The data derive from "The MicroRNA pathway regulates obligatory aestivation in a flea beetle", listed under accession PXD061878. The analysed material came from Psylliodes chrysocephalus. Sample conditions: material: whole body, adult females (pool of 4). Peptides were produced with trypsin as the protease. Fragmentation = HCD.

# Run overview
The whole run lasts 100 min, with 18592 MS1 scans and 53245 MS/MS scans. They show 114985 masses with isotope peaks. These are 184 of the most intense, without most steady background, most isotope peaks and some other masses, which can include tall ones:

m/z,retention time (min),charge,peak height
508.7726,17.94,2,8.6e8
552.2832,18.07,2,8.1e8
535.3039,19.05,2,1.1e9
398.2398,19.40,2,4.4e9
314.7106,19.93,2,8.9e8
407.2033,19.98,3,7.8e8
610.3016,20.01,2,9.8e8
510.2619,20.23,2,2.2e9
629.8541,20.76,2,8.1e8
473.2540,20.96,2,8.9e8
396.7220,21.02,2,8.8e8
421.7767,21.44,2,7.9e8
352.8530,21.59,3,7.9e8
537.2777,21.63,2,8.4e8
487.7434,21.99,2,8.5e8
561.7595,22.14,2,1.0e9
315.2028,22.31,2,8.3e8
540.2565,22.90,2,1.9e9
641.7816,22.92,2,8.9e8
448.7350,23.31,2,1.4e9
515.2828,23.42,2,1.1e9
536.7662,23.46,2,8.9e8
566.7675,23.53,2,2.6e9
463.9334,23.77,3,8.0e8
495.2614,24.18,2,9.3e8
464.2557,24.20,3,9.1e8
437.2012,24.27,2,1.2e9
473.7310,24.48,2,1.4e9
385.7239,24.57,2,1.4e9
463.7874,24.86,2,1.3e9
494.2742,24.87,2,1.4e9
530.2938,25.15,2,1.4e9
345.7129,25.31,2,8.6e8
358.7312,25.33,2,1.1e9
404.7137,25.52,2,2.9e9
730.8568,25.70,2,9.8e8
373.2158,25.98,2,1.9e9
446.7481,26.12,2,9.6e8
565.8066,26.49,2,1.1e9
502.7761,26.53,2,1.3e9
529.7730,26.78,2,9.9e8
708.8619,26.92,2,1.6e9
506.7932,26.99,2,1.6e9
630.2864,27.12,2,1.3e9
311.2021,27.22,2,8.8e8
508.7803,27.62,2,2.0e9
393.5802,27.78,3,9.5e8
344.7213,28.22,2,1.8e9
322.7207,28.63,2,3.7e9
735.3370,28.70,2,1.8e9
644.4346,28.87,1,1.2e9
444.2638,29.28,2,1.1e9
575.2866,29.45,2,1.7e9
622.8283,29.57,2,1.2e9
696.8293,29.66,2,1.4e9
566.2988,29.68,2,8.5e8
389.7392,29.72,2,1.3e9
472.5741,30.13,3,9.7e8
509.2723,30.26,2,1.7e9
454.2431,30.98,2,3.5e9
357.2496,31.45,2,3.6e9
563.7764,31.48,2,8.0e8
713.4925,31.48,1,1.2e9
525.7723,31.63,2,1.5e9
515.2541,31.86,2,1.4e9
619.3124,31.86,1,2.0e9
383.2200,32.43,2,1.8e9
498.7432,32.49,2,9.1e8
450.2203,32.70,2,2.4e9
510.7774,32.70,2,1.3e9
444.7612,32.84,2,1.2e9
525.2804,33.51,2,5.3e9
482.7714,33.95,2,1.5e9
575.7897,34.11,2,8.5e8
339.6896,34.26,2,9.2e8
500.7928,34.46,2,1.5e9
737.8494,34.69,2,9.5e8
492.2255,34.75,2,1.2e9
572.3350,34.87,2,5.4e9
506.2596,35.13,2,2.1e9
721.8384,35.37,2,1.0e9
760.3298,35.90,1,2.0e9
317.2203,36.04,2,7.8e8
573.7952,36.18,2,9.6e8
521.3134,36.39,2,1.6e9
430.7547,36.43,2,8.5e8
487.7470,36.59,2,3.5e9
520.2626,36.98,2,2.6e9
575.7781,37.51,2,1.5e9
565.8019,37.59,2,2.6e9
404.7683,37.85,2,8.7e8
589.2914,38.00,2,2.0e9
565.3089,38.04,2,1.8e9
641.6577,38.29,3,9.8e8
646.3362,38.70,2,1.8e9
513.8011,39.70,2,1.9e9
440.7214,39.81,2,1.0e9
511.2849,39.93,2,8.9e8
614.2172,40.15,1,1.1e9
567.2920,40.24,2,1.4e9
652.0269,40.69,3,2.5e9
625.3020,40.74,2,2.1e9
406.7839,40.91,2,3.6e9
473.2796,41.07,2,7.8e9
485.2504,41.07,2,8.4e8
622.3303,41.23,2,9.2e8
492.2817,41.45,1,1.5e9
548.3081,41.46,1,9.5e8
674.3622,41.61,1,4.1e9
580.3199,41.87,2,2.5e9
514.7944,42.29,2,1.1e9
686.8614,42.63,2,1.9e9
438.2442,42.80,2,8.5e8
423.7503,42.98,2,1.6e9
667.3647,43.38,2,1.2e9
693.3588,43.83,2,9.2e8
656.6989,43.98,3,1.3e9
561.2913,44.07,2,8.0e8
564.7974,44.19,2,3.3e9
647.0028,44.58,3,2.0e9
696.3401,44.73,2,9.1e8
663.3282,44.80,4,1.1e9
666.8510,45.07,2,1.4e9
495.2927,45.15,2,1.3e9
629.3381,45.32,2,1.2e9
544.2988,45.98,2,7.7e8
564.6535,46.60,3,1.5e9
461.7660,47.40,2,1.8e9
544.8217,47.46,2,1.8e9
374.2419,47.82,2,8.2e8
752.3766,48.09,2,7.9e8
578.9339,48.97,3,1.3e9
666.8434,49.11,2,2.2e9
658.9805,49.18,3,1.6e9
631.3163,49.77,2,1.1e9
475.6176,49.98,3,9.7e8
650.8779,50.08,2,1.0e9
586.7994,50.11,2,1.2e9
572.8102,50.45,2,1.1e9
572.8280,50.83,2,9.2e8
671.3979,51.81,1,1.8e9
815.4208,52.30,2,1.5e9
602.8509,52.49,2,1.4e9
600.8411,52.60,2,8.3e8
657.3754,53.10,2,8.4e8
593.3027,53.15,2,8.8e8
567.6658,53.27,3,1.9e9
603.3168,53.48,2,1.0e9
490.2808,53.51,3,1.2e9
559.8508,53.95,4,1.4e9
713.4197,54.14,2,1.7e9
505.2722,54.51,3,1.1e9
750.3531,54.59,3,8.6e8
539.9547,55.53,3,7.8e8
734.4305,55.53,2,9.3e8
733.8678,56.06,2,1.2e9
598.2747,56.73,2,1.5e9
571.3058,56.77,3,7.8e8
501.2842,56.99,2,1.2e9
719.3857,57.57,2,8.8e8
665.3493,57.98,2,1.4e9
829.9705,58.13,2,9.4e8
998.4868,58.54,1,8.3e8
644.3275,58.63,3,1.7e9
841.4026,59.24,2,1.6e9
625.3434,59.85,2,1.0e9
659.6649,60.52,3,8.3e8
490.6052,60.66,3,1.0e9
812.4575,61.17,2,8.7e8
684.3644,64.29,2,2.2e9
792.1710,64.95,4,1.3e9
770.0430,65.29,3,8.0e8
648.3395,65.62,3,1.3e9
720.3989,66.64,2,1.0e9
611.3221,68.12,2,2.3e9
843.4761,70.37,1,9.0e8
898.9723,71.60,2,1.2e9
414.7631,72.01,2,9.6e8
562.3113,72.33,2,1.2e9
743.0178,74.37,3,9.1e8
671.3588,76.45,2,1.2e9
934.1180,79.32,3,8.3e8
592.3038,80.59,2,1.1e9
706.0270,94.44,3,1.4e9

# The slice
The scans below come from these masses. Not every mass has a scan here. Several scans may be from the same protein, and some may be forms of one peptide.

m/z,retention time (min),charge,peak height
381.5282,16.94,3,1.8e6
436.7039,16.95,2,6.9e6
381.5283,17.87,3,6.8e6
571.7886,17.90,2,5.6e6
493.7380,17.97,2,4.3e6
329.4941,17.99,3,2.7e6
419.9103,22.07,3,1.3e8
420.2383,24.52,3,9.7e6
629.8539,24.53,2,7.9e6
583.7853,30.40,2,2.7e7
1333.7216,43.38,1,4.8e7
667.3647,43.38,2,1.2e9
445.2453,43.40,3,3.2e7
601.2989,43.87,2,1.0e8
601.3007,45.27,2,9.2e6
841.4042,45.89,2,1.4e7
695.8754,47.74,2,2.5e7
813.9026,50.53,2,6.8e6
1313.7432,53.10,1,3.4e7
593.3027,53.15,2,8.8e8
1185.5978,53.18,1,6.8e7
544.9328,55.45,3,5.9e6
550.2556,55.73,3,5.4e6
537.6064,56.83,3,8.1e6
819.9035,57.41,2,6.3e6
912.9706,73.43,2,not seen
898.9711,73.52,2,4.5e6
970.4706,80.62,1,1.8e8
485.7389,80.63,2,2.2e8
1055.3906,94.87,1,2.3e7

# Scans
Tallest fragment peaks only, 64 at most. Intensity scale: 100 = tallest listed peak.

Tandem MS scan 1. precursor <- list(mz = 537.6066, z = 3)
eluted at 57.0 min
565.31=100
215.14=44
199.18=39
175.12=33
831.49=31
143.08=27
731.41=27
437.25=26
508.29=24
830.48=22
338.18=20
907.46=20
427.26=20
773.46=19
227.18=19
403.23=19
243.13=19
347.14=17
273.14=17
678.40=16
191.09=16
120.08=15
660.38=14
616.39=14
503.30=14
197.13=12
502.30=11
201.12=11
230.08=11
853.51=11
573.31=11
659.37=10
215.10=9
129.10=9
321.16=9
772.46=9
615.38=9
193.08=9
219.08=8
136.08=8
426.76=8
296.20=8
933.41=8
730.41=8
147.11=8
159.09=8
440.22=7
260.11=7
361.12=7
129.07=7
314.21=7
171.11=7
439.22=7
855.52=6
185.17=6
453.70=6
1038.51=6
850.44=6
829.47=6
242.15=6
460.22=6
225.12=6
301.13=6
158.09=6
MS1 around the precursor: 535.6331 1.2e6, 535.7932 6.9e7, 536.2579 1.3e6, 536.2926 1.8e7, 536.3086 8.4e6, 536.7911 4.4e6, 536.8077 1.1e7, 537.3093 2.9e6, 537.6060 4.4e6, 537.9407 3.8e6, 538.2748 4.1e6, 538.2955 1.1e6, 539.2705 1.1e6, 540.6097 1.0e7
Top candidate: IISMQMGGDLGAVYR (confidence 99%)
Annotated peaks:
m/z 136.08: imm. Y
m/z 158.09: y1-NH3
m/z 175.12: y1
m/z 199.18: a2
m/z 227.18: b2
m/z 230.08: internal GGD
m/z 242.15: internal LGA
m/z 296.20: b3-H2O
m/z 314.21: b3
m/z 321.16: y2-NH3
m/z 338.18: y2
m/z 347.14: internal SMQ
m/z 361.12: internal MGGD
m/z 437.25: y3
m/z 460.22: internal ISMQ
m/z 508.29: y4
m/z 565.31: y5
m/z 573.31: b5
m/z 678.40: y6
m/z 850.44: y8
m/z 907.46: y9
m/z 933.41: b9
m/z 1038.51: y10
Likely interfering peptide: EIVDLVLDR (2+, m/z 536.31): b2 243.13, y3 403.23, y4 502.30, y5 615.38, y6 730.41, y7 829.47

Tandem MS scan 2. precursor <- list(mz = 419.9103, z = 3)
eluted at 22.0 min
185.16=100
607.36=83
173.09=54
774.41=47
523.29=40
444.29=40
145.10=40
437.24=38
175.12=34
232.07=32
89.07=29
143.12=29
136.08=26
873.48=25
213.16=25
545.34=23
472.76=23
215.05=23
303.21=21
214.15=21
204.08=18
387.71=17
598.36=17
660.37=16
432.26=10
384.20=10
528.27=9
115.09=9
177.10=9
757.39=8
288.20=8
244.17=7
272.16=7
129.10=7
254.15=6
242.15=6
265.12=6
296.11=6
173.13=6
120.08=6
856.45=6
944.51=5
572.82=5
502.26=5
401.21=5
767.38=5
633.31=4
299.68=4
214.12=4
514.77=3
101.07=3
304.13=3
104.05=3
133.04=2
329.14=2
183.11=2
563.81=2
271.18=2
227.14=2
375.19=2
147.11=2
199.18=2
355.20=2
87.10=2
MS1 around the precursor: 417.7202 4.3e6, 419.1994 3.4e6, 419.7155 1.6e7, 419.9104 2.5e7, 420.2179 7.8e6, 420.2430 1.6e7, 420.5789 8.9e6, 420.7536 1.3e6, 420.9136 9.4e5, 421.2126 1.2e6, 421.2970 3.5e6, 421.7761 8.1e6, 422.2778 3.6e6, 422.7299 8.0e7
Top candidate: LVTAVNDIEKR (confidence 99%)
Annotated peaks:
m/z 145.10: internal TA-CO
m/z 173.09: internal TA
m/z 175.12: y1
m/z 185.16: a2
m/z 213.16: b2
m/z 214.12: internal VN
m/z 254.15: internal VTA-H2O
m/z 272.16: internal VTA
m/z 303.21: y2
m/z 329.14: internal VND
m/z 387.71: y6²⁺
m/z 432.26: y3
m/z 437.24: y7²⁺
m/z 472.76: y8²⁺
m/z 514.77: y9-NH3²⁺
m/z 523.29: y9²⁺
m/z 545.34: y4
m/z 563.81: y10-H2O²⁺
m/z 572.82: y10²⁺
m/z 598.36: b6
m/z 660.37: y5
m/z 757.39: y6-NH3
m/z 774.41: y6
m/z 856.45: y7-NH3
m/z 873.48: y7
m/z 944.51: y8

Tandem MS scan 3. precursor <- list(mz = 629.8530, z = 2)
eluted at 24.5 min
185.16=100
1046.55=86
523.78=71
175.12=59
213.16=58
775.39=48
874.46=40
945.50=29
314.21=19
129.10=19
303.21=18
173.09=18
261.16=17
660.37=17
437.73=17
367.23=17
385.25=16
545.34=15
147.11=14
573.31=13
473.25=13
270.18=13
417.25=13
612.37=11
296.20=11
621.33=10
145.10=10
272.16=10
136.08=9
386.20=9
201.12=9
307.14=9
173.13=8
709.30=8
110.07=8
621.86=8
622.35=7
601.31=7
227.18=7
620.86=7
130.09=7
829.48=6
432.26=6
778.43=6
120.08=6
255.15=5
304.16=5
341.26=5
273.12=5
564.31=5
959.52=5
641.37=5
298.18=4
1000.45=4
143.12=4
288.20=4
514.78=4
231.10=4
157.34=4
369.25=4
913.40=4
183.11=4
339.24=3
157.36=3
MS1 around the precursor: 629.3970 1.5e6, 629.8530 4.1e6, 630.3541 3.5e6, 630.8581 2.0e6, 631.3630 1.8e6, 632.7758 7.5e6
Relative to scan 2, this peptide measures about 0.98 Da heavier. The peaks in common include scan 2's b2, y1, y2, y3, y4 and y5. Shifted by that mass, divided by the ion's charge: that scan's y6 to 775.39, y7 to 874.46, y7²⁺ to 437.73, y8 to 945.50, y8²⁺ to 473.25.
Top candidate: LVTAVN(deam)DIEKR (confidence 99%)
Annotated peaks:
m/z 145.10: internal TA-CO
m/z 173.09: internal TA
m/z 173.13: internal VT-CO
m/z 175.12: y1
m/z 183.11: internal VT-H2O
m/z 185.16: a2
m/z 201.12: internal VT
m/z 213.16: b2
m/z 272.16: internal VTA
m/z 296.20: b3-H2O
m/z 303.21: y2
m/z 314.21: b3
m/z 367.23: b4-H2O
m/z 385.25: b4
m/z 432.26: y3
m/z 437.73: y7²⁺
m/z 473.25: y8²⁺
m/z 514.78: y9-H2O²⁺
m/z 523.78: y9²⁺
m/z 545.34: y4
m/z 564.31: y10-H2O²⁺
m/z 573.31: y10²⁺
m/z 660.37: y5
m/z 775.39: y6
m/z 874.46: y7
m/z 945.50: y8
m/z 1046.55: y9

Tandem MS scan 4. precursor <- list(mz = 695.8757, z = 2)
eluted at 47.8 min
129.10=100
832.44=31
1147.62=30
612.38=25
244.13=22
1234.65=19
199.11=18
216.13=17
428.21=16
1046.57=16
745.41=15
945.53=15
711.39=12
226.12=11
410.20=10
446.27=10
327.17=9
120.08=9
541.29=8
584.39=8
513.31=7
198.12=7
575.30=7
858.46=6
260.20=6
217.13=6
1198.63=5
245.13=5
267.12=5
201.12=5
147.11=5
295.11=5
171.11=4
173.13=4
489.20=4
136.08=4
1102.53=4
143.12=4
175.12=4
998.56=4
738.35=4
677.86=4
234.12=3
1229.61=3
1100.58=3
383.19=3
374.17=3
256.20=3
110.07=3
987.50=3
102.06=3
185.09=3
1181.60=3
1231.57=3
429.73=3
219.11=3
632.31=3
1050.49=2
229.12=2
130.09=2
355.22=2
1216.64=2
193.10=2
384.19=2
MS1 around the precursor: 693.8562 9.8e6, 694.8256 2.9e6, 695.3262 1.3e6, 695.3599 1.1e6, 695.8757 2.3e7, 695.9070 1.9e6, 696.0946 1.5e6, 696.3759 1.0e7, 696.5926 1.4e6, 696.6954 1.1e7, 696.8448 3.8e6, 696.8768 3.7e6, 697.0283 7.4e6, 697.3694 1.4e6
Top candidate: (cam)-VSTTLSGLEGELK (confidence 80%)
Annotated peaks:
m/z 102.06: imm. E
m/z 129.10: a1
m/z 130.09: y1-NH3
m/z 143.12: internal GL-CO
m/z 147.11: y1
m/z 171.11: internal GL
m/z 173.13: internal LS-CO
m/z 201.12: internal LS
m/z 216.13: a2
m/z 226.12: b2-H2O
m/z 244.13: b2
m/z 260.20: y2
m/z 327.17: b3-H2O
m/z 428.21: b4-H2O
m/z 446.27: y4
m/z 575.30: y5
m/z 745.41: y7
m/z 832.44: y8
m/z 945.53: y9
m/z 1046.57: y10
m/z 1147.62: y11
m/z 1216.64: y12-H2O
m/z 1234.65: y12

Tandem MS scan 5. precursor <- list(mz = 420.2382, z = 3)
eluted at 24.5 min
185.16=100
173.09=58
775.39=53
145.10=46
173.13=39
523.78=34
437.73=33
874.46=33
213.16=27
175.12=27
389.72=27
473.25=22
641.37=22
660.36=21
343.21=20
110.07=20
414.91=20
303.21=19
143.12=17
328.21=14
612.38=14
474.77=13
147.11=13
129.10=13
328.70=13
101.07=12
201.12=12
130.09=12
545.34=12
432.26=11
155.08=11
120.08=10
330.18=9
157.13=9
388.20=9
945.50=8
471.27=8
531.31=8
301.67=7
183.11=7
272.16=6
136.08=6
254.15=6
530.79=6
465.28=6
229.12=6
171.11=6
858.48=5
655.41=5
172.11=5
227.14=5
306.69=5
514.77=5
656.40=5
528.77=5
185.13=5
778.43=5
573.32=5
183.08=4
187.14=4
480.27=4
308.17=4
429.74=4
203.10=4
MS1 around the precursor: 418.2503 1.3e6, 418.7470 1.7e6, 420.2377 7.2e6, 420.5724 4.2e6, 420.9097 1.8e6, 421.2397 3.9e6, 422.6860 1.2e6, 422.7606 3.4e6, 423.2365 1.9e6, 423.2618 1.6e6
The same neutral mass as scan 3, at another charge and at about the same time. The peaks in common include that scan's y5, y6, y7, y7²⁺, y8, y8²⁺, y9²⁺ and y10²⁺.
Top candidate: LVTAVN(deam)DIEKR (confidence 99%)
Annotated peaks:
m/z 143.12: internal AV-CO
m/z 145.10: internal TA-CO
m/z 155.08: internal TA-H2O
m/z 171.11: internal AV
m/z 173.09: internal TA
m/z 173.13: internal VT-CO
m/z 175.12: y1
m/z 183.11: internal VT-H2O
m/z 185.16: a2
m/z 201.12: internal VT
m/z 213.16: b2
m/z 229.12: internal DI
m/z 254.15: internal VTA-H2O
m/z 272.16: internal VTA
m/z 303.21: y2
m/z 388.20: y6²⁺
m/z 432.26: y3
m/z 437.73: y7²⁺
m/z 473.25: y8²⁺
m/z 514.77: y9-H2O²⁺
m/z 523.78: y9²⁺
m/z 545.34: y4
m/z 573.32: y10²⁺
m/z 660.36: y5
m/z 775.39: y6
m/z 874.46: y7
m/z 945.50: y8

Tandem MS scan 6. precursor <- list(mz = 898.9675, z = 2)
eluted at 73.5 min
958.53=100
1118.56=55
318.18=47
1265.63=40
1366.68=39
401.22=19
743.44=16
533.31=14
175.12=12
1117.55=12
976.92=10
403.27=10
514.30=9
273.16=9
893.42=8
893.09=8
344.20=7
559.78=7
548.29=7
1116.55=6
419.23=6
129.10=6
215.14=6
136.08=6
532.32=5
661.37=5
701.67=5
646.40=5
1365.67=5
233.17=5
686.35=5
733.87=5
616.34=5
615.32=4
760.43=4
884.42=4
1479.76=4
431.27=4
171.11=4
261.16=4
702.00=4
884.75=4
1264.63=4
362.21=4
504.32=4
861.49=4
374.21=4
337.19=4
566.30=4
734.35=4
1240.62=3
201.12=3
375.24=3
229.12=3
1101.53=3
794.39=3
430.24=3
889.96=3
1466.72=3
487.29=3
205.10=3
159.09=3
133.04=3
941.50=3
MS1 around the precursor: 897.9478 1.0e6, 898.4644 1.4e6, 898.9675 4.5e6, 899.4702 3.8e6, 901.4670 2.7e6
Top candidate: LGFLTFC(cam)PTNLGTTVR (confidence 90%)
Annotated peaks:
m/z 133.04: imm. C(cam)
m/z 171.11: b2
m/z 175.12: y1
m/z 201.12: internal TV
m/z 205.10: internal GF
m/z 215.14: internal LT
m/z 233.17: internal FL-CO
m/z 261.16: internal FL
m/z 318.18: b3
m/z 344.20: internal FLT-H2O
m/z 362.21: internal FLT
m/z 375.24: y3
m/z 403.27: a4
m/z 419.23: internal GFLT
m/z 431.27: b4
m/z 504.32: a5
m/z 514.30: b5-H2O
m/z 532.32: b5
m/z 533.31: y5
m/z 559.78: y10²⁺
m/z 661.37: b6-H2O
m/z 760.43: y7
m/z 889.96: parent-H2O²⁺
m/z 941.50: y9-NH3
m/z 958.53: y9
m/z 1101.53: y10-NH3
m/z 1118.56: y10
m/z 1264.63: b11
m/z 1265.63: y11
m/z 1366.68: y12
m/z 1479.76: y13

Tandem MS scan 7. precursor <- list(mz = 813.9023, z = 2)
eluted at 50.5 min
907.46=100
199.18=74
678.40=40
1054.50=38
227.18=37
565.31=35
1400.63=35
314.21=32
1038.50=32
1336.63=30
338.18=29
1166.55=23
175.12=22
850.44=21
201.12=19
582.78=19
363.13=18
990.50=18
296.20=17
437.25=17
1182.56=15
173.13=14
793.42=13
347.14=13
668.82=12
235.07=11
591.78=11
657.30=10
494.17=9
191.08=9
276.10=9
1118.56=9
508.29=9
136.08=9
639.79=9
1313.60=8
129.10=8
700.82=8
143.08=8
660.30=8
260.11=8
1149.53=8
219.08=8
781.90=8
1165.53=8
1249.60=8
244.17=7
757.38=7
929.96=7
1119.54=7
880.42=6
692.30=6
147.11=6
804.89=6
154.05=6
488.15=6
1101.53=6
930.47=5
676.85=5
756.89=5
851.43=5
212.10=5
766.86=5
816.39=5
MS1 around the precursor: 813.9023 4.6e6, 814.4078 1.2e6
Compared with scan 1, this peptide measures about 15.99 Da heavier. Shared peaks include that scan's y1, y2, y3, y4, y5, y6, y8 and y9. Moved by the same mass: that scan's y10 to 1054.50.
Top candidate: IISMQM(ox)GGDLGAVYR (confidence 95%)
Annotated peaks:
m/z 136.08: imm. Y
m/z 173.13: internal IS-CO
m/z 175.12: y1
m/z 191.08: internal SM-CO
m/z 199.18: a2
m/z 201.12: internal IS
m/z 219.08: internal SM
m/z 227.18: b2
m/z 260.11: internal MQ
m/z 276.10: internal QM(ox)
m/z 296.20: b3-H2O
m/z 314.21: b3
m/z 338.18: y2
m/z 347.14: internal SMQ
m/z 437.25: y3
m/z 494.17: internal SMQM(ox)
m/z 508.29: y4
m/z 565.31: y5
m/z 582.78: y11-H2O²⁺
m/z 591.78: y11²⁺
m/z 657.30: y12²⁺
m/z 668.82: y13-CH4SO²⁺
m/z 678.40: y6
m/z 692.30: y13-NH3²⁺
m/z 700.82: y13²⁺
m/z 781.90: parent-CH4SO²⁺
m/z 793.42: y7
m/z 804.89: parent-H2O²⁺
m/z 850.44: y8
m/z 907.46: y9
m/z 990.50: y10-CH4SO
m/z 1054.50: y10
m/z 1118.56: y11-CH4SO
m/z 1165.53: y11-NH3
m/z 1182.56: y11
m/z 1249.60: y12-CH4SO
m/z 1313.60: y12
m/z 1336.63: y13-CH4SO
m/z 1400.63: y13

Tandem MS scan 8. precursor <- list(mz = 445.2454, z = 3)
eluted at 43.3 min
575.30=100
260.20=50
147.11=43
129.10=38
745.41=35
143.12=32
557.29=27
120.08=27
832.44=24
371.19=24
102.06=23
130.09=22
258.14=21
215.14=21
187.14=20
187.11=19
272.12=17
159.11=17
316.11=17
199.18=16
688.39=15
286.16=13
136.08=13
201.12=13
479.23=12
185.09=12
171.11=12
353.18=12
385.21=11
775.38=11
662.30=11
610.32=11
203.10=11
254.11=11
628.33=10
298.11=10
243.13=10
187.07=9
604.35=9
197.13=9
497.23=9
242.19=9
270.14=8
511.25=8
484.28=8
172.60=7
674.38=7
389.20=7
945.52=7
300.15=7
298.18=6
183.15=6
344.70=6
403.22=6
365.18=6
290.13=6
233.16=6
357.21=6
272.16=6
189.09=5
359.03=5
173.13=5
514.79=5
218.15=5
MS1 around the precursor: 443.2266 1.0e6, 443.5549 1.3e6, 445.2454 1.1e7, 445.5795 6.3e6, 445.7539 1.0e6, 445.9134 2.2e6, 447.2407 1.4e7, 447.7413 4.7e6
Top candidate: VSTTLSGLEGELK (confidence 99%)
Annotated peaks:
m/z 102.06: imm. E
m/z 129.10: y1-H2O
m/z 130.09: y1-NH3
m/z 143.12: internal GL-CO
m/z 147.11: y1
m/z 159.11: a2
m/z 171.11: internal GL
m/z 173.13: internal LS-CO
m/z 185.09: internal TT-H2O
m/z 187.07: internal EG
m/z 187.11: b2
m/z 187.14: internal TL-CO
m/z 189.09: internal ST
m/z 197.13: internal TL-H2O
m/z 201.12: internal LS
m/z 203.10: internal TT
m/z 215.14: internal TL
m/z 242.19: y2-H2O
m/z 243.13: internal LE
m/z 258.14: internal LSG
m/z 260.20: y2
m/z 270.14: b3-H2O
m/z 272.12: internal STT-H2O
m/z 290.13: internal STT
m/z 298.11: internal EGE-H2O
m/z 300.15: internal GLE
m/z 316.11: internal EGE
m/z 344.70: y6²⁺
m/z 371.19: b4-H2O
m/z 389.20: b4
m/z 403.22: internal STTL
m/z 484.28: b5-H2O
m/z 514.79: y10-H2O²⁺
m/z 557.29: y5-H2O
m/z 575.30: y5
m/z 628.33: b7-H2O
m/z 688.39: y6
m/z 745.41: y7
m/z 832.44: y8
m/z 945.52: y9

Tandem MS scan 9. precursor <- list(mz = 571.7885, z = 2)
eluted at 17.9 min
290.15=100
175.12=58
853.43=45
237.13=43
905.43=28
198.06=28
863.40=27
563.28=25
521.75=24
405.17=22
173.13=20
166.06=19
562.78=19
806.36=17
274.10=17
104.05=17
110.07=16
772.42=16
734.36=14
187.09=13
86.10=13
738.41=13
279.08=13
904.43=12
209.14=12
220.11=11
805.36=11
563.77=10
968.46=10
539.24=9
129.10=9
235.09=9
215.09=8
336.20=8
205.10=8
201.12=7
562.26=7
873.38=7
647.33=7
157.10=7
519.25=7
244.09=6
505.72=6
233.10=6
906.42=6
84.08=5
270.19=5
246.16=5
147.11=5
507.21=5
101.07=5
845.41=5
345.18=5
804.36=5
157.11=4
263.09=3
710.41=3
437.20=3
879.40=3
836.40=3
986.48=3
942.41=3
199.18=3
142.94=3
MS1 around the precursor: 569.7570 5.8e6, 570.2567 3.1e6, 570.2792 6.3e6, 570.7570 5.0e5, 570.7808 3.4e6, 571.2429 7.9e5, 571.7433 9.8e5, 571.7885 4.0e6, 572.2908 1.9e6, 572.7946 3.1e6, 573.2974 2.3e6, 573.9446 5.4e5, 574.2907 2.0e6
Top candidate: RLPFSHN(deam)DR (confidence 98%)
Annotated peaks:
m/z 86.10: imm. L/I
m/z 110.07: imm. H
m/z 157.11: y1-H2O
m/z 175.12: y1
m/z 270.19: b2
m/z 290.15: y2
m/z 405.17: y3
m/z 437.20: y7²⁺
m/z 562.78: parent-H2O²⁺
m/z 563.28: parent-NH3²⁺
m/z 710.41: a6
m/z 738.41: b6
m/z 836.40: b7-NH3
m/z 853.43: b7
m/z 873.38: y7
m/z 968.46: b8
m/z 986.48: y8

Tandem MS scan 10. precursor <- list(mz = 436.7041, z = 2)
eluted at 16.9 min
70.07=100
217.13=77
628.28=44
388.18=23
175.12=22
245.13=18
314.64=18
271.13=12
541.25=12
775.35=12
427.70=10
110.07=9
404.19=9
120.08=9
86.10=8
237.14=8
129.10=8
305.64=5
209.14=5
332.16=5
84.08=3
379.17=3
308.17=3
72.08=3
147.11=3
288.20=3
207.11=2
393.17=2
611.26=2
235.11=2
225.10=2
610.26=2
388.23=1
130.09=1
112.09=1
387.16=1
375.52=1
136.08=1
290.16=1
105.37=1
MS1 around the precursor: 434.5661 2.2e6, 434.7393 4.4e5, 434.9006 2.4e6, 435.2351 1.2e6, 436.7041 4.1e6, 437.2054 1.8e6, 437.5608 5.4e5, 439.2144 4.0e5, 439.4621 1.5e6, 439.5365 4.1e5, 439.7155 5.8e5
Top candidate: PFSHNDR (confidence 95%)
Annotated peaks:
m/z 70.07: imm. P
m/z 110.07: imm. H
m/z 112.09: imm. R-NH3
m/z 120.08: imm. F
m/z 175.12: y1
m/z 207.11: internal FS-CO
m/z 217.13: a2
m/z 225.10: internal SH
m/z 235.11: internal FS
m/z 245.13: b2
m/z 271.13: y4²⁺
m/z 305.64: y5-H2O²⁺
m/z 314.64: y5²⁺
m/z 332.16: b3
m/z 379.17: y6-H2O²⁺
m/z 387.16: y3-NH3
m/z 388.18: y6²⁺
m/z 404.19: y3
m/z 427.70: parent-H2O²⁺
m/z 541.25: y4
m/z 611.26: y5-NH3
m/z 628.28: y5
m/z 775.35: y6

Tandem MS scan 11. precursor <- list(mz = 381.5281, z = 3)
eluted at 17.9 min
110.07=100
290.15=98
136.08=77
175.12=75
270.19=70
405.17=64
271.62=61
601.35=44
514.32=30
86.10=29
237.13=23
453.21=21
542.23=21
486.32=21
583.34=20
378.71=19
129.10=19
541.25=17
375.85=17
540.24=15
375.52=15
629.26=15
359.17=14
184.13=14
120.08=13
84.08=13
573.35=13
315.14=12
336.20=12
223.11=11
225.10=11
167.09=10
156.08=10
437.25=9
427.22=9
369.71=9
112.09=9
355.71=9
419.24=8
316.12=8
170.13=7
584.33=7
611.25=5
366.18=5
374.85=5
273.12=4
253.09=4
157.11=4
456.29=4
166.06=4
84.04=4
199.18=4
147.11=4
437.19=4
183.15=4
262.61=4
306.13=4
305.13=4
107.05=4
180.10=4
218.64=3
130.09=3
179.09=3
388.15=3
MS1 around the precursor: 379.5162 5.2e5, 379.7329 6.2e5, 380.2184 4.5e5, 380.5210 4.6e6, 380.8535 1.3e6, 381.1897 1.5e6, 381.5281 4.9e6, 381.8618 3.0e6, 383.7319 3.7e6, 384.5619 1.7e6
Same neutral mass as scan 9, in a different charge state and at about the same time. The peaks in common include scan 9's b2, y1, y2, y3 and y7²⁺.
Top candidate: RLPFSHN(deam)DR (confidence 99%)
Annotated peaks:
m/z 86.10: imm. L/I
m/z 110.07: imm. H
m/z 112.09: imm. R-NH3
m/z 120.08: imm. F
m/z 157.11: y1-H2O
m/z 175.12: y1
m/z 184.13: b3²⁺
m/z 225.10: internal SH
m/z 253.09: internal HN(deam)
m/z 262.61: y4-H2O²⁺
m/z 270.19: b2
m/z 271.62: y4²⁺
m/z 273.12: y2-NH3
m/z 290.15: y2
m/z 306.13: y5-H2O²⁺
m/z 315.14: y5²⁺
m/z 369.71: b6²⁺
m/z 375.52: parent-H2O³⁺
m/z 375.85: parent-NH3³⁺
m/z 388.15: y3-NH3
m/z 405.17: y3
m/z 427.22: b7²⁺
m/z 437.19: y7²⁺
m/z 486.32: a4
m/z 514.32: b4
m/z 542.23: y4
m/z 573.35: a5
m/z 583.34: b5-H2O
m/z 601.35: b5
m/z 611.25: y5-H2O
m/z 629.26: y5

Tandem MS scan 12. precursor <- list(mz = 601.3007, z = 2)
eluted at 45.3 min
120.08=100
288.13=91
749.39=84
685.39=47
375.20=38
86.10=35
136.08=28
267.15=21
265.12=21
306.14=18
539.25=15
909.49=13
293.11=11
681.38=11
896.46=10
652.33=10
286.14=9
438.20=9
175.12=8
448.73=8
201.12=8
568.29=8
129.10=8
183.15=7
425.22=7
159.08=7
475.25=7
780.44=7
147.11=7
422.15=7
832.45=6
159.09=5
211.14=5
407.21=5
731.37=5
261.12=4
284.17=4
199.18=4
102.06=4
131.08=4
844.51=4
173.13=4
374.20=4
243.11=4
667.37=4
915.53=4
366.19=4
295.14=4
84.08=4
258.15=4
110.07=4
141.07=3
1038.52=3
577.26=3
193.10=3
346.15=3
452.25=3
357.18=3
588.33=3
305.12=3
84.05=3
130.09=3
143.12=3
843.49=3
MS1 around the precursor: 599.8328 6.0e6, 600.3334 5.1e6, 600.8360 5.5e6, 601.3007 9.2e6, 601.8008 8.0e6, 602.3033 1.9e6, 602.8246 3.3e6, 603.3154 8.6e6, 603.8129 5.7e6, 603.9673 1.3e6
Top candidate: GTFFPLTGM(ox)SK (confidence 99%)
Annotated peaks:
m/z 84.08: imm. K-NH3
m/z 86.10: imm. L/I
m/z 120.08: imm. F
m/z 129.10: y1-H2O
m/z 130.09: y1-NH3
m/z 131.08: a2
m/z 141.07: b2-H2O
m/z 147.11: y1
m/z 159.08: b2
m/z 183.15: internal PL-CO
m/z 211.14: internal PL
m/z 261.12: y5-H2O²⁺
m/z 267.15: internal FF-CO
m/z 288.13: b3-H2O
m/z 295.14: internal FF
m/z 306.14: b3
m/z 366.19: y7-H2O²⁺
m/z 374.20: y4-CH4SO
m/z 375.20: y7²⁺
m/z 438.20: y4
m/z 448.73: y8²⁺
m/z 475.25: y5-CH4SO
m/z 539.25: y5
m/z 588.33: y6-CH4SO
m/z 652.33: y6
m/z 685.39: y7-CH4SO
m/z 731.37: y7-H2O
m/z 749.39: y7
m/z 832.45: y8-CH4SO
m/z 896.46: y8

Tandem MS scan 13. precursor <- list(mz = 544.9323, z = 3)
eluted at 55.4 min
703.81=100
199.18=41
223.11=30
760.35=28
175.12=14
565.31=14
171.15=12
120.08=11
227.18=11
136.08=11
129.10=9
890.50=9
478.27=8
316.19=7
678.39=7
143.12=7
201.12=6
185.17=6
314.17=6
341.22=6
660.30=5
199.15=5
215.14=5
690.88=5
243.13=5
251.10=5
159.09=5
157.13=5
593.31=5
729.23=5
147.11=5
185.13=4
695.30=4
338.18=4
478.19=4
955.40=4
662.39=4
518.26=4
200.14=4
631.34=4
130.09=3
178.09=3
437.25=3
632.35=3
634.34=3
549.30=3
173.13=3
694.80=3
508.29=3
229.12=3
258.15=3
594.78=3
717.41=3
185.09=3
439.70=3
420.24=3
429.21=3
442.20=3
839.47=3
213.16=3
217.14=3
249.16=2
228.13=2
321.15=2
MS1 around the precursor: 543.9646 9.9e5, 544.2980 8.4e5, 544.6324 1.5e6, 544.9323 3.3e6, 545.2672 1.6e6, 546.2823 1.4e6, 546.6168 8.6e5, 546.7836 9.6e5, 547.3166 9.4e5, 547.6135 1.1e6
Relative to scan 1, the neutral mass is about 21.98 Da heavier. Shared peaks include scan 1's b2, y1, y2, y3, y4, y5 and y6. Moved by the same mass: scan 1's b9 to 955.40.
Top candidate: IISMQMGGDLGAVYR and a sodium ion in place of a proton (+21.982 Da), position not fixed by the fragments (confidence 90%)
Annotated peaks:
m/z 136.08: imm. Y
m/z 173.13: internal IS-CO
m/z 175.12: y1
m/z 199.18: a2
m/z 201.12: internal IS
m/z 227.18: b2
m/z 228.13: internal GAV
m/z 251.10: internal D(na)L
m/z 321.15: y2-NH3
m/z 338.18: y2
m/z 341.22: internal LGAV
m/z 437.25: y3
m/z 508.29: y4
m/z 565.31: y5
m/z 594.78: y11²⁺
m/z 660.30: y12²⁺
m/z 678.39: y6
m/z 694.80: y13-H2O²⁺
m/z 695.30: y13-NH3²⁺
m/z 703.81: y13²⁺
m/z 760.35: y14²⁺
m/z 955.40: b9

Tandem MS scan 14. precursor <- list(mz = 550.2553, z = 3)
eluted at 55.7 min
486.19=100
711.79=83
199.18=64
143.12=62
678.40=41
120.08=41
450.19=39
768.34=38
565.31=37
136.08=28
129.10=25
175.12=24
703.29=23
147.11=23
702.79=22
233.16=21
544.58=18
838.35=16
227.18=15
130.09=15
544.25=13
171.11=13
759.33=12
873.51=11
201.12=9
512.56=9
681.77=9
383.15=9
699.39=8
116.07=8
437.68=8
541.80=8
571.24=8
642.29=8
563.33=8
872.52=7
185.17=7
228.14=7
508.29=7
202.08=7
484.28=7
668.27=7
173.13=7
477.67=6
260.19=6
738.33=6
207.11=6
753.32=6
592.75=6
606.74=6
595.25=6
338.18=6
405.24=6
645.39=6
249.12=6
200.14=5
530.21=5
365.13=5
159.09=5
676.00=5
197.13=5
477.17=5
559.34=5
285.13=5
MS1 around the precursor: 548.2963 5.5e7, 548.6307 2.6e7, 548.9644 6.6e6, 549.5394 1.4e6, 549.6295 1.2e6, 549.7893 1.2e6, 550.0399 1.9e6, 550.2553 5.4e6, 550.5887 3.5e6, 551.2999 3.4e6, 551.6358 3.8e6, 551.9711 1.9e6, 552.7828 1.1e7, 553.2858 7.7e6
Relative to scan 1, the neutral mass is about 37.95 Da heavier. Shared peaks include that scan's b2, y1, y4, y5 and y6.
Top candidate: IISMQMGGDLGAVYR + a calcium ion in place of two protons (+37.947 Da) (site open) (confidence 90%)
Annotated peaks:
m/z 136.08: imm. Y
m/z 143.12: internal LG-CO
m/z 171.11: internal LG
m/z 173.13: internal IS-CO
m/z 175.12: y1
m/z 199.18: a2
m/z 201.12: internal IS
m/z 227.18: b2
m/z 228.14: internal GAV
m/z 508.29: y4
m/z 512.56: y14³⁺
m/z 530.21: y10-NH3²⁺
m/z 544.25: parent-H2O³⁺
m/z 544.58: parent-NH3³⁺
m/z 565.31: y5
m/z 678.40: y6
m/z 702.79: y13-H2O²⁺
m/z 703.29: y13-NH3²⁺
m/z 711.79: y13²⁺
m/z 759.33: y14-H2O²⁺
m/z 768.34: y14²⁺

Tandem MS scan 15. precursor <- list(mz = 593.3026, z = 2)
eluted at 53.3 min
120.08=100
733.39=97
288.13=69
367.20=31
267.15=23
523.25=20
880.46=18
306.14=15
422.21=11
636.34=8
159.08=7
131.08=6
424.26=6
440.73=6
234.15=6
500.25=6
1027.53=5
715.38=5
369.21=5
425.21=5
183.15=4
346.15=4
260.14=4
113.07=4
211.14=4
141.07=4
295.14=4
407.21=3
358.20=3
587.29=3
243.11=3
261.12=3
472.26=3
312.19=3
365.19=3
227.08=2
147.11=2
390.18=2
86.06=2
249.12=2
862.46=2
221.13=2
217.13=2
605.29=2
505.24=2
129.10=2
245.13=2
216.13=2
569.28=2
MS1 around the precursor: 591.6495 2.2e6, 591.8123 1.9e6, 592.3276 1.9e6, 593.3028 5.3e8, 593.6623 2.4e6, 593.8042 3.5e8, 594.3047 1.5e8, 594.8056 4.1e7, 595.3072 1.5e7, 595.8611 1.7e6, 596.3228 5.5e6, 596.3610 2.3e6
Relative to scan 12, this peptide measures about 16.00 Da lighter. Shared peaks include scan 12's b2, b3 and y1. Moved by the same mass, divided by the ion's charge: scan 12's y4 to 422.21, y5 to 523.25, y6 to 636.34, y7 to 733.39, y7²⁺ to 367.20.
Top candidate: GTFFPLTGMSK (confidence 99%)
Annotated peaks:
m/z 120.08: imm. F
m/z 129.10: y1-H2O
m/z 131.08: a2
m/z 141.07: b2-H2O
m/z 147.11: y1
m/z 159.08: b2
m/z 183.15: internal PL-CO
m/z 211.14: internal PL
m/z 216.13: y2-H2O
m/z 217.13: internal FP-CO
m/z 221.13: internal TF-CO
m/z 234.15: y2
m/z 245.13: internal FP
m/z 249.12: internal TF
m/z 267.15: internal FF-CO
m/z 288.13: b3-H2O
m/z 295.14: internal FF
m/z 306.14: b3
m/z 312.19: internal PLT
m/z 358.20: y7-H2O²⁺
m/z 365.19: y3
m/z 367.20: y7²⁺
m/z 369.21: internal PLTG
m/z 422.21: y4
m/z 440.73: y8²⁺
m/z 500.25: internal PLTGM
m/z 505.24: y5-H2O
m/z 523.25: y5
m/z 587.29: internal PLTGMS
m/z 636.34: y6
m/z 715.38: y7-H2O
m/z 733.39: y7
m/z 862.46: y8-H2O
m/z 880.46: y8
m/z 1027.53: y9

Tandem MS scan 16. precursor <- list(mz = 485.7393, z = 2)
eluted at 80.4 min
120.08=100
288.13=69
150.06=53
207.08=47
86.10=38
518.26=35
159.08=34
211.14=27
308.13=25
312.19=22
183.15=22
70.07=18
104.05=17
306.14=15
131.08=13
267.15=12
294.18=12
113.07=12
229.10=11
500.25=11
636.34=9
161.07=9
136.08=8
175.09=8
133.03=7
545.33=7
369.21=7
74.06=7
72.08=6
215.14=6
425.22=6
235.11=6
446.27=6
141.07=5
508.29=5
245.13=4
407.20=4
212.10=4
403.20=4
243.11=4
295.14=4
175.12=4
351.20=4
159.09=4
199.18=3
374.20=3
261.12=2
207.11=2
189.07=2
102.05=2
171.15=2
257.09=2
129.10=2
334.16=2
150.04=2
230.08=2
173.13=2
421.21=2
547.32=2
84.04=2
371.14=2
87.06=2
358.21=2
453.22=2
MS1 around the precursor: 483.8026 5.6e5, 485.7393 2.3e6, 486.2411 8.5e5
Relative to scan 15, this peptide measures about 215.13 Da lighter. Recurring here: that scan's b2 and b3. Shifted by that mass: that scan's y3 to 150.06 (y1 here), y4 to 207.08 (y2 here), y5 to 308.13 (y3 here), y6 to 421.21 (y4 here), y7 to 518.26 (y5 here).
Top candidate: GTFFPLTGM (confidence 99%)
Annotated peaks:
m/z 70.07: imm. P
m/z 74.06: imm. T
m/z 86.10: imm. L/I
m/z 104.05: imm. M
m/z 120.08: imm. F
m/z 131.08: a2
m/z 141.07: b2-H2O
m/z 150.06: y1
m/z 159.08: b2
m/z 183.15: internal PL-CO
m/z 189.07: y2-H2O
m/z 207.08: y2
m/z 211.14: internal PL
m/z 215.14: internal LT
m/z 245.13: internal FP
m/z 267.15: internal FF-CO
m/z 288.13: b3-H2O
m/z 294.18: internal PLT-H2O
m/z 295.14: internal FF
m/z 306.14: b3
m/z 308.13: y3
m/z 312.19: internal PLT
m/z 358.21: internal FPL
m/z 369.21: internal PLTG
m/z 403.20: y4-H2O
m/z 421.21: y4
m/z 425.22: a4
m/z 453.22: b4
m/z 500.25: y5-H2O
m/z 518.26: y5

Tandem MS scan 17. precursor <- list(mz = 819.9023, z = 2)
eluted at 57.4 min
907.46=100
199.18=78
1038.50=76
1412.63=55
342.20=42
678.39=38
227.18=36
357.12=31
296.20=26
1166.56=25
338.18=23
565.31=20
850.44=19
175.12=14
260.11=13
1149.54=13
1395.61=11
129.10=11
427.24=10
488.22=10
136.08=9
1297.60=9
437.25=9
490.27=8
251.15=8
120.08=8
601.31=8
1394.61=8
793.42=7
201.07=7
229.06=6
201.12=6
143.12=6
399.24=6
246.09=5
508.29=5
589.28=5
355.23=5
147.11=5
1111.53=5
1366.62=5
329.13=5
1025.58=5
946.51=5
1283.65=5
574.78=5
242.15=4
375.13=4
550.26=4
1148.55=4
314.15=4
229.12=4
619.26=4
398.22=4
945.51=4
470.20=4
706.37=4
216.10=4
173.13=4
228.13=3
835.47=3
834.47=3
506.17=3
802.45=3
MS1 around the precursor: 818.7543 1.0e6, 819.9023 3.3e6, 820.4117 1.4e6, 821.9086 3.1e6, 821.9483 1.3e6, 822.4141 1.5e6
Compared with scan 1, the neutral mass is about 27.99 Da heavier. The peaks in common include that scan's y2, y3, y4, y5, y6, y8, y9 and y10. Moved by the same mass: scan 1's b3 to 342.20, b5 to 601.31.
Top candidate: IIS(fo)MQMGGDLGAVYR (confidence 90%)
Annotated peaks:
m/z 136.08: imm. Y
m/z 175.12: y1
m/z 199.18: a2
m/z 201.12: internal IS(fo)-CO
m/z 227.18: b2
m/z 228.13: internal GAV
m/z 229.12: internal IS(fo)
m/z 242.15: internal LGA
m/z 246.09: internal MGG
m/z 260.11: internal MQ
m/z 338.18: y2
m/z 342.20: b3
m/z 357.12: internal S(fo)MQ-H2O
m/z 375.13: internal S(fo)MQ
m/z 437.25: y3
m/z 506.17: internal S(fo)MQM
m/z 508.29: y4
m/z 565.31: y5
m/z 574.78: y11-H2O²⁺
m/z 601.31: b5
m/z 678.39: y6
m/z 793.42: y7
m/z 850.44: y8
m/z 907.46: y9
m/z 1038.50: y10
m/z 1148.55: y11-H2O
m/z 1149.54: y11-NH3
m/z 1166.56: y11
m/z 1297.60: y12
m/z 1394.61: y13-H2O
m/z 1395.61: y13-NH3
m/z 1412.63: y13

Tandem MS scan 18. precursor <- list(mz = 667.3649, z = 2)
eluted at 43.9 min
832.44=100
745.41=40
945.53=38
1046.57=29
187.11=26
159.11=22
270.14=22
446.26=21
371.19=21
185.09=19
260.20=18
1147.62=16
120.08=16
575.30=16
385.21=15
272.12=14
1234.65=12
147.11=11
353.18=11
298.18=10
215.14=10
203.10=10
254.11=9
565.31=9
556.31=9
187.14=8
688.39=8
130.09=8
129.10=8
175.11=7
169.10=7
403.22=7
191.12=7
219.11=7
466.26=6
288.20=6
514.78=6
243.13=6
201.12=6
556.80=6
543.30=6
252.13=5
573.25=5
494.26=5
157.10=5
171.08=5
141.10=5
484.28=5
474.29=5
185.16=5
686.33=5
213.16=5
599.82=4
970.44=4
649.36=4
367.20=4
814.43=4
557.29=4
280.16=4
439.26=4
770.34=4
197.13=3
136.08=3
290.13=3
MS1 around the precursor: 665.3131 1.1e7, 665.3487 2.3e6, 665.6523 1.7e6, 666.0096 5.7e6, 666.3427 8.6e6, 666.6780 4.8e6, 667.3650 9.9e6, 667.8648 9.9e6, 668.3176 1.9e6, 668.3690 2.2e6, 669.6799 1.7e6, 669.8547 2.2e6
Same neutral mass as scan 8, at another charge. The peaks in common include scan 8's b2, y1, y2, y5, y6, y7, y8 and y9.
Top candidate: VSTTLSGLEGELK (confidence 99%)
Annotated peaks:
m/z 129.10: y1-H2O
m/z 130.09: y1-NH3
m/z 147.11: y1
m/z 159.11: a2
m/z 169.10: b2-H2O
m/z 175.11: internal TT-CO
m/z 185.09: internal TT-H2O
m/z 187.11: b2
m/z 187.14: internal TL-CO
m/z 197.13: internal TL-H2O
m/z 201.12: internal LS
m/z 203.10: internal TT
m/z 215.14: internal TL
m/z 243.13: internal LE
m/z 260.20: y2
m/z 270.14: b3-H2O
m/z 272.12: internal STT-H2O
m/z 290.13: internal STT
m/z 371.19: b4-H2O
m/z 403.22: internal STTL
m/z 446.26: y4
m/z 484.28: b5-H2O
m/z 514.78: y10-H2O²⁺
m/z 557.29: y5-H2O
m/z 565.31: y11-H2O²⁺
m/z 575.30: y5
m/z 688.39: y6
m/z 745.41: y7
m/z 814.43: y8-H2O
m/z 832.44: y8
m/z 945.53: y9
m/z 1046.57: y10
m/z 1147.62: y11
m/z 1234.65: y12

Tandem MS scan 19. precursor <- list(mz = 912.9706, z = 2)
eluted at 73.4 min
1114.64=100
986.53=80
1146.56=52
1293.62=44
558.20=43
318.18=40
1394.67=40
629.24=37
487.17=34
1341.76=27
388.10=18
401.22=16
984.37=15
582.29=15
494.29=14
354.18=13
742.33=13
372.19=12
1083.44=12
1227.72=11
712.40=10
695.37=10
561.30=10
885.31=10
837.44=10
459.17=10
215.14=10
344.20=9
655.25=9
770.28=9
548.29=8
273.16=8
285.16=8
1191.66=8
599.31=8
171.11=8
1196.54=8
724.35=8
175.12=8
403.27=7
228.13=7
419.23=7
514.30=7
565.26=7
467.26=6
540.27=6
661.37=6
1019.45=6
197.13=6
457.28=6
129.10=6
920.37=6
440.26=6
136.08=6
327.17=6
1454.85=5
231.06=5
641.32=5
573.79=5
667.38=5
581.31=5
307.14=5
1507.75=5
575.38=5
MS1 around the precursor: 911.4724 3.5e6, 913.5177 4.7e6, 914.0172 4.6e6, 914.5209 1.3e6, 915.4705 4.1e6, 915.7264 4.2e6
Top candidate: LGFLTFC(cam)PTNLGT(fo)TVR (confidence 40%); or LGFLTFC(cam)PTNLGTT(fo)VR (confidence 40%)
Annotated peaks, assuming the first:
m/z 171.11: b2
m/z 175.12: y1
m/z 285.16: internal NLG
m/z 318.18: b3
m/z 419.23: internal GFLT
m/z 514.30: b5-H2O
m/z 561.30: y5
m/z 573.79: y10²⁺
m/z 661.37: b6-H2O
m/z 986.53: y9
m/z 1146.56: y10
m/z 1293.62: y11
m/z 1394.67: y12
m/z 1507.75: y13

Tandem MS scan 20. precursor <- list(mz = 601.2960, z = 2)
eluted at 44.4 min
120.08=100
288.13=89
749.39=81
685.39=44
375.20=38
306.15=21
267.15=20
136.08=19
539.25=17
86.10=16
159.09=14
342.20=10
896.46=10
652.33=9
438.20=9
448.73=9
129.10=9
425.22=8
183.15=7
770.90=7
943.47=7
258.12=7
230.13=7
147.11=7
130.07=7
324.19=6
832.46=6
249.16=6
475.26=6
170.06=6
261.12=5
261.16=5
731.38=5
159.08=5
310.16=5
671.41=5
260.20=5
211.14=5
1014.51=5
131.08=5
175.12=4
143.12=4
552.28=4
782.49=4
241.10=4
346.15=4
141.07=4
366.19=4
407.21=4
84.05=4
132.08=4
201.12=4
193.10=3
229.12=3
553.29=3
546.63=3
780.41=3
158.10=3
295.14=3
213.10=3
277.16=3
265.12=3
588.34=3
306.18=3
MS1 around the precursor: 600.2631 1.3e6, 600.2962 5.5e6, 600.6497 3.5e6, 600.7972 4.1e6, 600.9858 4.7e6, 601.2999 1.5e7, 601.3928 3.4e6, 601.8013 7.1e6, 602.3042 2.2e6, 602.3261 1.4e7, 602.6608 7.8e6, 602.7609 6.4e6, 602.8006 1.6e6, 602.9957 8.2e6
The same precursor as scan 12. The peaks in common include scan 12's y1, y4, y5, y6, y7, y7²⁺, y8 and y8²⁺.
Top candidate: GTFFPLTGM(ox)SK (confidence 90%)
Annotated peaks:
m/z 86.10: imm. L/I
m/z 120.08: imm. F
m/z 129.10: y1-H2O
m/z 131.08: a2
m/z 141.07: b2-H2O
m/z 147.11: y1
m/z 159.08: b2
m/z 183.15: internal PL-CO
m/z 211.14: internal PL
m/z 261.12: y5-H2O²⁺
m/z 267.15: internal FF-CO
m/z 288.13: b3-H2O
m/z 295.14: internal FF
m/z 306.15: b3
m/z 366.19: y7-H2O²⁺
m/z 375.20: y7²⁺
m/z 438.20: y4
m/z 448.73: y8²⁺
m/z 539.25: y5
m/z 652.33: y6
m/z 685.39: y7-CH4SO
m/z 731.38: y7-H2O
m/z 749.39: y7
m/z 832.46: y8-CH4SO
m/z 896.46: y8

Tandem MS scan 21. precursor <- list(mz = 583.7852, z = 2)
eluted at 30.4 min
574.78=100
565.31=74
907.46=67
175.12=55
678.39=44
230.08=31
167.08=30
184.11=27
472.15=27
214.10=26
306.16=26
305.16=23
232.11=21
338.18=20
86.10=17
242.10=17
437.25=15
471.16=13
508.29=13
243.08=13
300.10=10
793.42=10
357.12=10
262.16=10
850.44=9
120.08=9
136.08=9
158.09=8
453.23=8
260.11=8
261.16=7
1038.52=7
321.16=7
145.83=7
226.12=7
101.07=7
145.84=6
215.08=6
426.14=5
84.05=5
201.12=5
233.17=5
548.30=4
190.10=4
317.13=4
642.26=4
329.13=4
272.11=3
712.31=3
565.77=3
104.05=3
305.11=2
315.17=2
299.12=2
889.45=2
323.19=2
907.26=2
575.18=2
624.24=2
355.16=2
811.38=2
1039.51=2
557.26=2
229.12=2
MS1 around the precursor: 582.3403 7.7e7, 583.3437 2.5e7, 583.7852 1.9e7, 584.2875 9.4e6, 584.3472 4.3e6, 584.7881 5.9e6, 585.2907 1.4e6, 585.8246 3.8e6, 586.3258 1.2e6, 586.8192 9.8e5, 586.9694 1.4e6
Compared with scan 1, this peptide measures about 444.24 Da lighter. The peaks in common include scan 1's y1, y2, y3, y4, y5, y6, y8 and y9.
Top candidate: QMGGDLGAVYR (confidence 99%)
Annotated peaks:
m/z 84.05: imm. Q-NH3
m/z 86.10: imm. L/I
m/z 101.07: a1
m/z 104.05: imm. M
m/z 136.08: imm. Y
m/z 158.09: y1-NH3
m/z 175.12: y1
m/z 201.12: internal DL-CO
m/z 229.12: internal DL
m/z 230.08: internal GGD
m/z 232.11: a2
m/z 242.10: b2-H2O
m/z 243.08: b2-NH3
m/z 260.11: b2
m/z 299.12: b3-H2O
m/z 300.10: b3-NH3
m/z 317.13: b3
m/z 321.16: y2-NH3
m/z 338.18: y2
m/z 357.12: b4-NH3
m/z 437.25: y3
m/z 471.16: b5-H2O
m/z 472.15: b5-NH3
m/z 508.29: y4
m/z 565.31: y5
m/z 574.78: parent-H2O²⁺
m/z 642.26: b7-NH3
m/z 678.39: y6
m/z 712.31: b8-H2O
m/z 793.42: y7
m/z 811.38: b9-H2O
m/z 850.44: y8
m/z 889.45: y9-H2O
m/z 907.46: y9

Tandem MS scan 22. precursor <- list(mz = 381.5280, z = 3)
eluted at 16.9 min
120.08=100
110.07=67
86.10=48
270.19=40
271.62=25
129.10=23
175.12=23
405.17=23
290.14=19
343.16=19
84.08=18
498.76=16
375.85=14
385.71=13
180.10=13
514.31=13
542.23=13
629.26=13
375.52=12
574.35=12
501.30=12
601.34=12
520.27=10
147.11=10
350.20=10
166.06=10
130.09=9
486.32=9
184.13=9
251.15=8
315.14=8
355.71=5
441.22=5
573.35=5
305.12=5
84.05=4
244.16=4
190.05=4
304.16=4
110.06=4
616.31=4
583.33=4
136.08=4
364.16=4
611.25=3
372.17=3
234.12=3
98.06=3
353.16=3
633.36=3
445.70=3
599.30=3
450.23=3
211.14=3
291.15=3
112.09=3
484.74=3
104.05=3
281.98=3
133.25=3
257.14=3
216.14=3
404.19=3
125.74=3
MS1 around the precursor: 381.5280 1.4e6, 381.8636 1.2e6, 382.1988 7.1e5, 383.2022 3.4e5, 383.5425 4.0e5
The same neutral mass as scan 9, in a different charge state. Recurring here: scan 9's b2, y1, y2 and y3.
Top candidate: RLPFSHN(deam)DR (confidence 98%)
Annotated peaks:
m/z 86.10: imm. L/I
m/z 110.07: imm. H
m/z 112.09: imm. R-NH3
m/z 120.08: imm. F
m/z 175.12: y1
m/z 184.13: b3²⁺
m/z 211.14: internal LP
m/z 270.19: b2
m/z 271.62: y4²⁺
m/z 290.14: y2
m/z 315.14: y5²⁺
m/z 372.17: internal FSH
m/z 375.52: parent-H2O³⁺
m/z 375.85: parent-NH3³⁺
m/z 405.17: y3
m/z 484.74: b8²⁺
m/z 486.32: a4
m/z 514.31: b4
m/z 542.23: y4
m/z 573.35: a5
m/z 583.33: b5-H2O
m/z 601.34: b5
m/z 611.25: y5-H2O
m/z 629.26: y5

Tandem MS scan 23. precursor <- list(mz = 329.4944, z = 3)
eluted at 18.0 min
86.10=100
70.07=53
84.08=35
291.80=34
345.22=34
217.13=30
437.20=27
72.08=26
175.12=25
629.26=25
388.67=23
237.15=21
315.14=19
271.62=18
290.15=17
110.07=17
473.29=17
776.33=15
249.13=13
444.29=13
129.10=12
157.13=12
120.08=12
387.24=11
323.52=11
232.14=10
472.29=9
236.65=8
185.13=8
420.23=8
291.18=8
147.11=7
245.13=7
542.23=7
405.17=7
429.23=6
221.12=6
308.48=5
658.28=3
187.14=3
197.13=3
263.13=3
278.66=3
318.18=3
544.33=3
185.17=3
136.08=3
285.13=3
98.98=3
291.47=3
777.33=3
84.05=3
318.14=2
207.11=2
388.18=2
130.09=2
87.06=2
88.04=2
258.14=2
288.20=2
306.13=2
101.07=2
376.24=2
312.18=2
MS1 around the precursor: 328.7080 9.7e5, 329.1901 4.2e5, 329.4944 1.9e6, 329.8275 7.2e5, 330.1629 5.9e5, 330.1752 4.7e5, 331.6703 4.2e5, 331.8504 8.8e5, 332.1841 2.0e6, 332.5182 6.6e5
Relative to scan 22, this peptide measures about 156.10 Da lighter. Recurring here: that scan's y1, y2, y3, y4, y4²⁺, y5 and y5²⁺.
Top candidate: LPFSHN(deam)DR (confidence 99%)
Annotated peaks:
m/z 70.07: imm. P
m/z 86.10: imm. L/I
m/z 88.04: imm. D
m/z 110.07: imm. H
m/z 120.08: imm. F
m/z 175.12: y1
m/z 217.13: internal PF-CO
m/z 245.13: internal PF
m/z 271.62: y4²⁺
m/z 290.15: y2
m/z 291.80: y7³⁺
m/z 306.13: y5-H2O²⁺
m/z 315.14: y5²⁺
m/z 388.67: y6²⁺
m/z 405.17: y3
m/z 437.20: y7²⁺
m/z 542.23: y4
m/z 629.26: y5
m/z 776.33: y6

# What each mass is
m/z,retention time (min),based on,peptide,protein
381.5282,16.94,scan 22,RLPFSHN(deam)DR,arginine kinase (A0A9P0CNS8)
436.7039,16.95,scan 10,PFSHNDR,arginine kinase (A0A9P0CNS8)
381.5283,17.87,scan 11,RLPFSHN(deam)DR,arginine kinase (A0A9P0CNS8)
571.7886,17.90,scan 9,RLPFSHN(deam)DR,arginine kinase (A0A9P0CNS8)
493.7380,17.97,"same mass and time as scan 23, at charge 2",LPFSHN(deam)DR,arginine kinase (A0A9P0CNS8)
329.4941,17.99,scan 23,LPFSHN(deam)DR,arginine kinase (A0A9P0CNS8)
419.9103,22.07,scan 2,LVTAVNDIEKR,arginine kinase (A0A9P0CNS8)
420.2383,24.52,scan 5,LVTAVN(deam)DIEKR,arginine kinase (A0A9P0CNS8)
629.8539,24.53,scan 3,LVTAVN(deam)DIEKR,arginine kinase (A0A9P0CNS8)
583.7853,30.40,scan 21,QMGGDLGAVYR,arginine kinase (A0A9P0CNS8)
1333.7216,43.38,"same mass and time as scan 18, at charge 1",VSTTLSGLEGELK,arginine kinase (A0A9P0CNS8)
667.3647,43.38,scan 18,VSTTLSGLEGELK,arginine kinase (A0A9P0CNS8)
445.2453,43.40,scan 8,VSTTLSGLEGELK,arginine kinase (A0A9P0CNS8)
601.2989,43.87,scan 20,GTFFPLTGM(ox)SK,arginine kinase (A0A9P0CNS8)
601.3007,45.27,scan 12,GTFFPLTGM(ox)SK,arginine kinase (A0A9P0CNS8)
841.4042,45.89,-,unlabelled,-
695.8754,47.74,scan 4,(cam)-VSTTLSGLEGELK (uncertain),"arginine kinase (A0A9P0CNS8), if the peptide is right"
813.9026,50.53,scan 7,IISMQM(ox)GGDLGAVYR,arginine kinase (A0A9P0CNS8)
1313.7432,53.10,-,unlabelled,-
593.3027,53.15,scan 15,GTFFPLTGMSK,arginine kinase (A0A9P0CNS8)
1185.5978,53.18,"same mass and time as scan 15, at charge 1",GTFFPLTGMSK,arginine kinase (A0A9P0CNS8)
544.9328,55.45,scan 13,IISMQMGGDLGAVYR + a sodium ion in place of a proton (+21.982 Da) (site open),arginine kinase (A0A9P0CNS8)
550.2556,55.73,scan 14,"IISMQMGGDLGAVYR, carrying a calcium ion in place of two protons (+37.947 Da) at an undetermined site",arginine kinase (A0A9P0CNS8)
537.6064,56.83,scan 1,IISMQMGGDLGAVYR,arginine kinase (A0A9P0CNS8)
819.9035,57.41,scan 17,IIS(fo)MQMGGDLGAVYR,arginine kinase (A0A9P0CNS8)
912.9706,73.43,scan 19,LGFLTFC(cam)PTNLGT(fo)TVR (site uncertain),arginine kinase (A0A9P0CNS8)
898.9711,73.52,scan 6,LGFLTFC(cam)PTNLGTTVR,arginine kinase (A0A9P0CNS8)
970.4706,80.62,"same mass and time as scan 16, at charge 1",GTFFPLTGM,arginine kinase (A0A9P0CNS8)
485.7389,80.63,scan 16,GTFFPLTGM,arginine kinase (A0A9P0CNS8)
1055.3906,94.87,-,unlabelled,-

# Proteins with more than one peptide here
- Scans 1, 2, 3, 5, 6, 7, 8, 9, 10, 11, 12, 13, 14, 15, 16, 17, 18, 19, 20, 21, 22 and 23: 10 peptides of arginine kinase (PSYICH_LOCUS4145, A0A9P0CNS8). These scans cover residues 152-175, 230-244 and 246-280 of its 356 residues. Scan 4 may belong here too.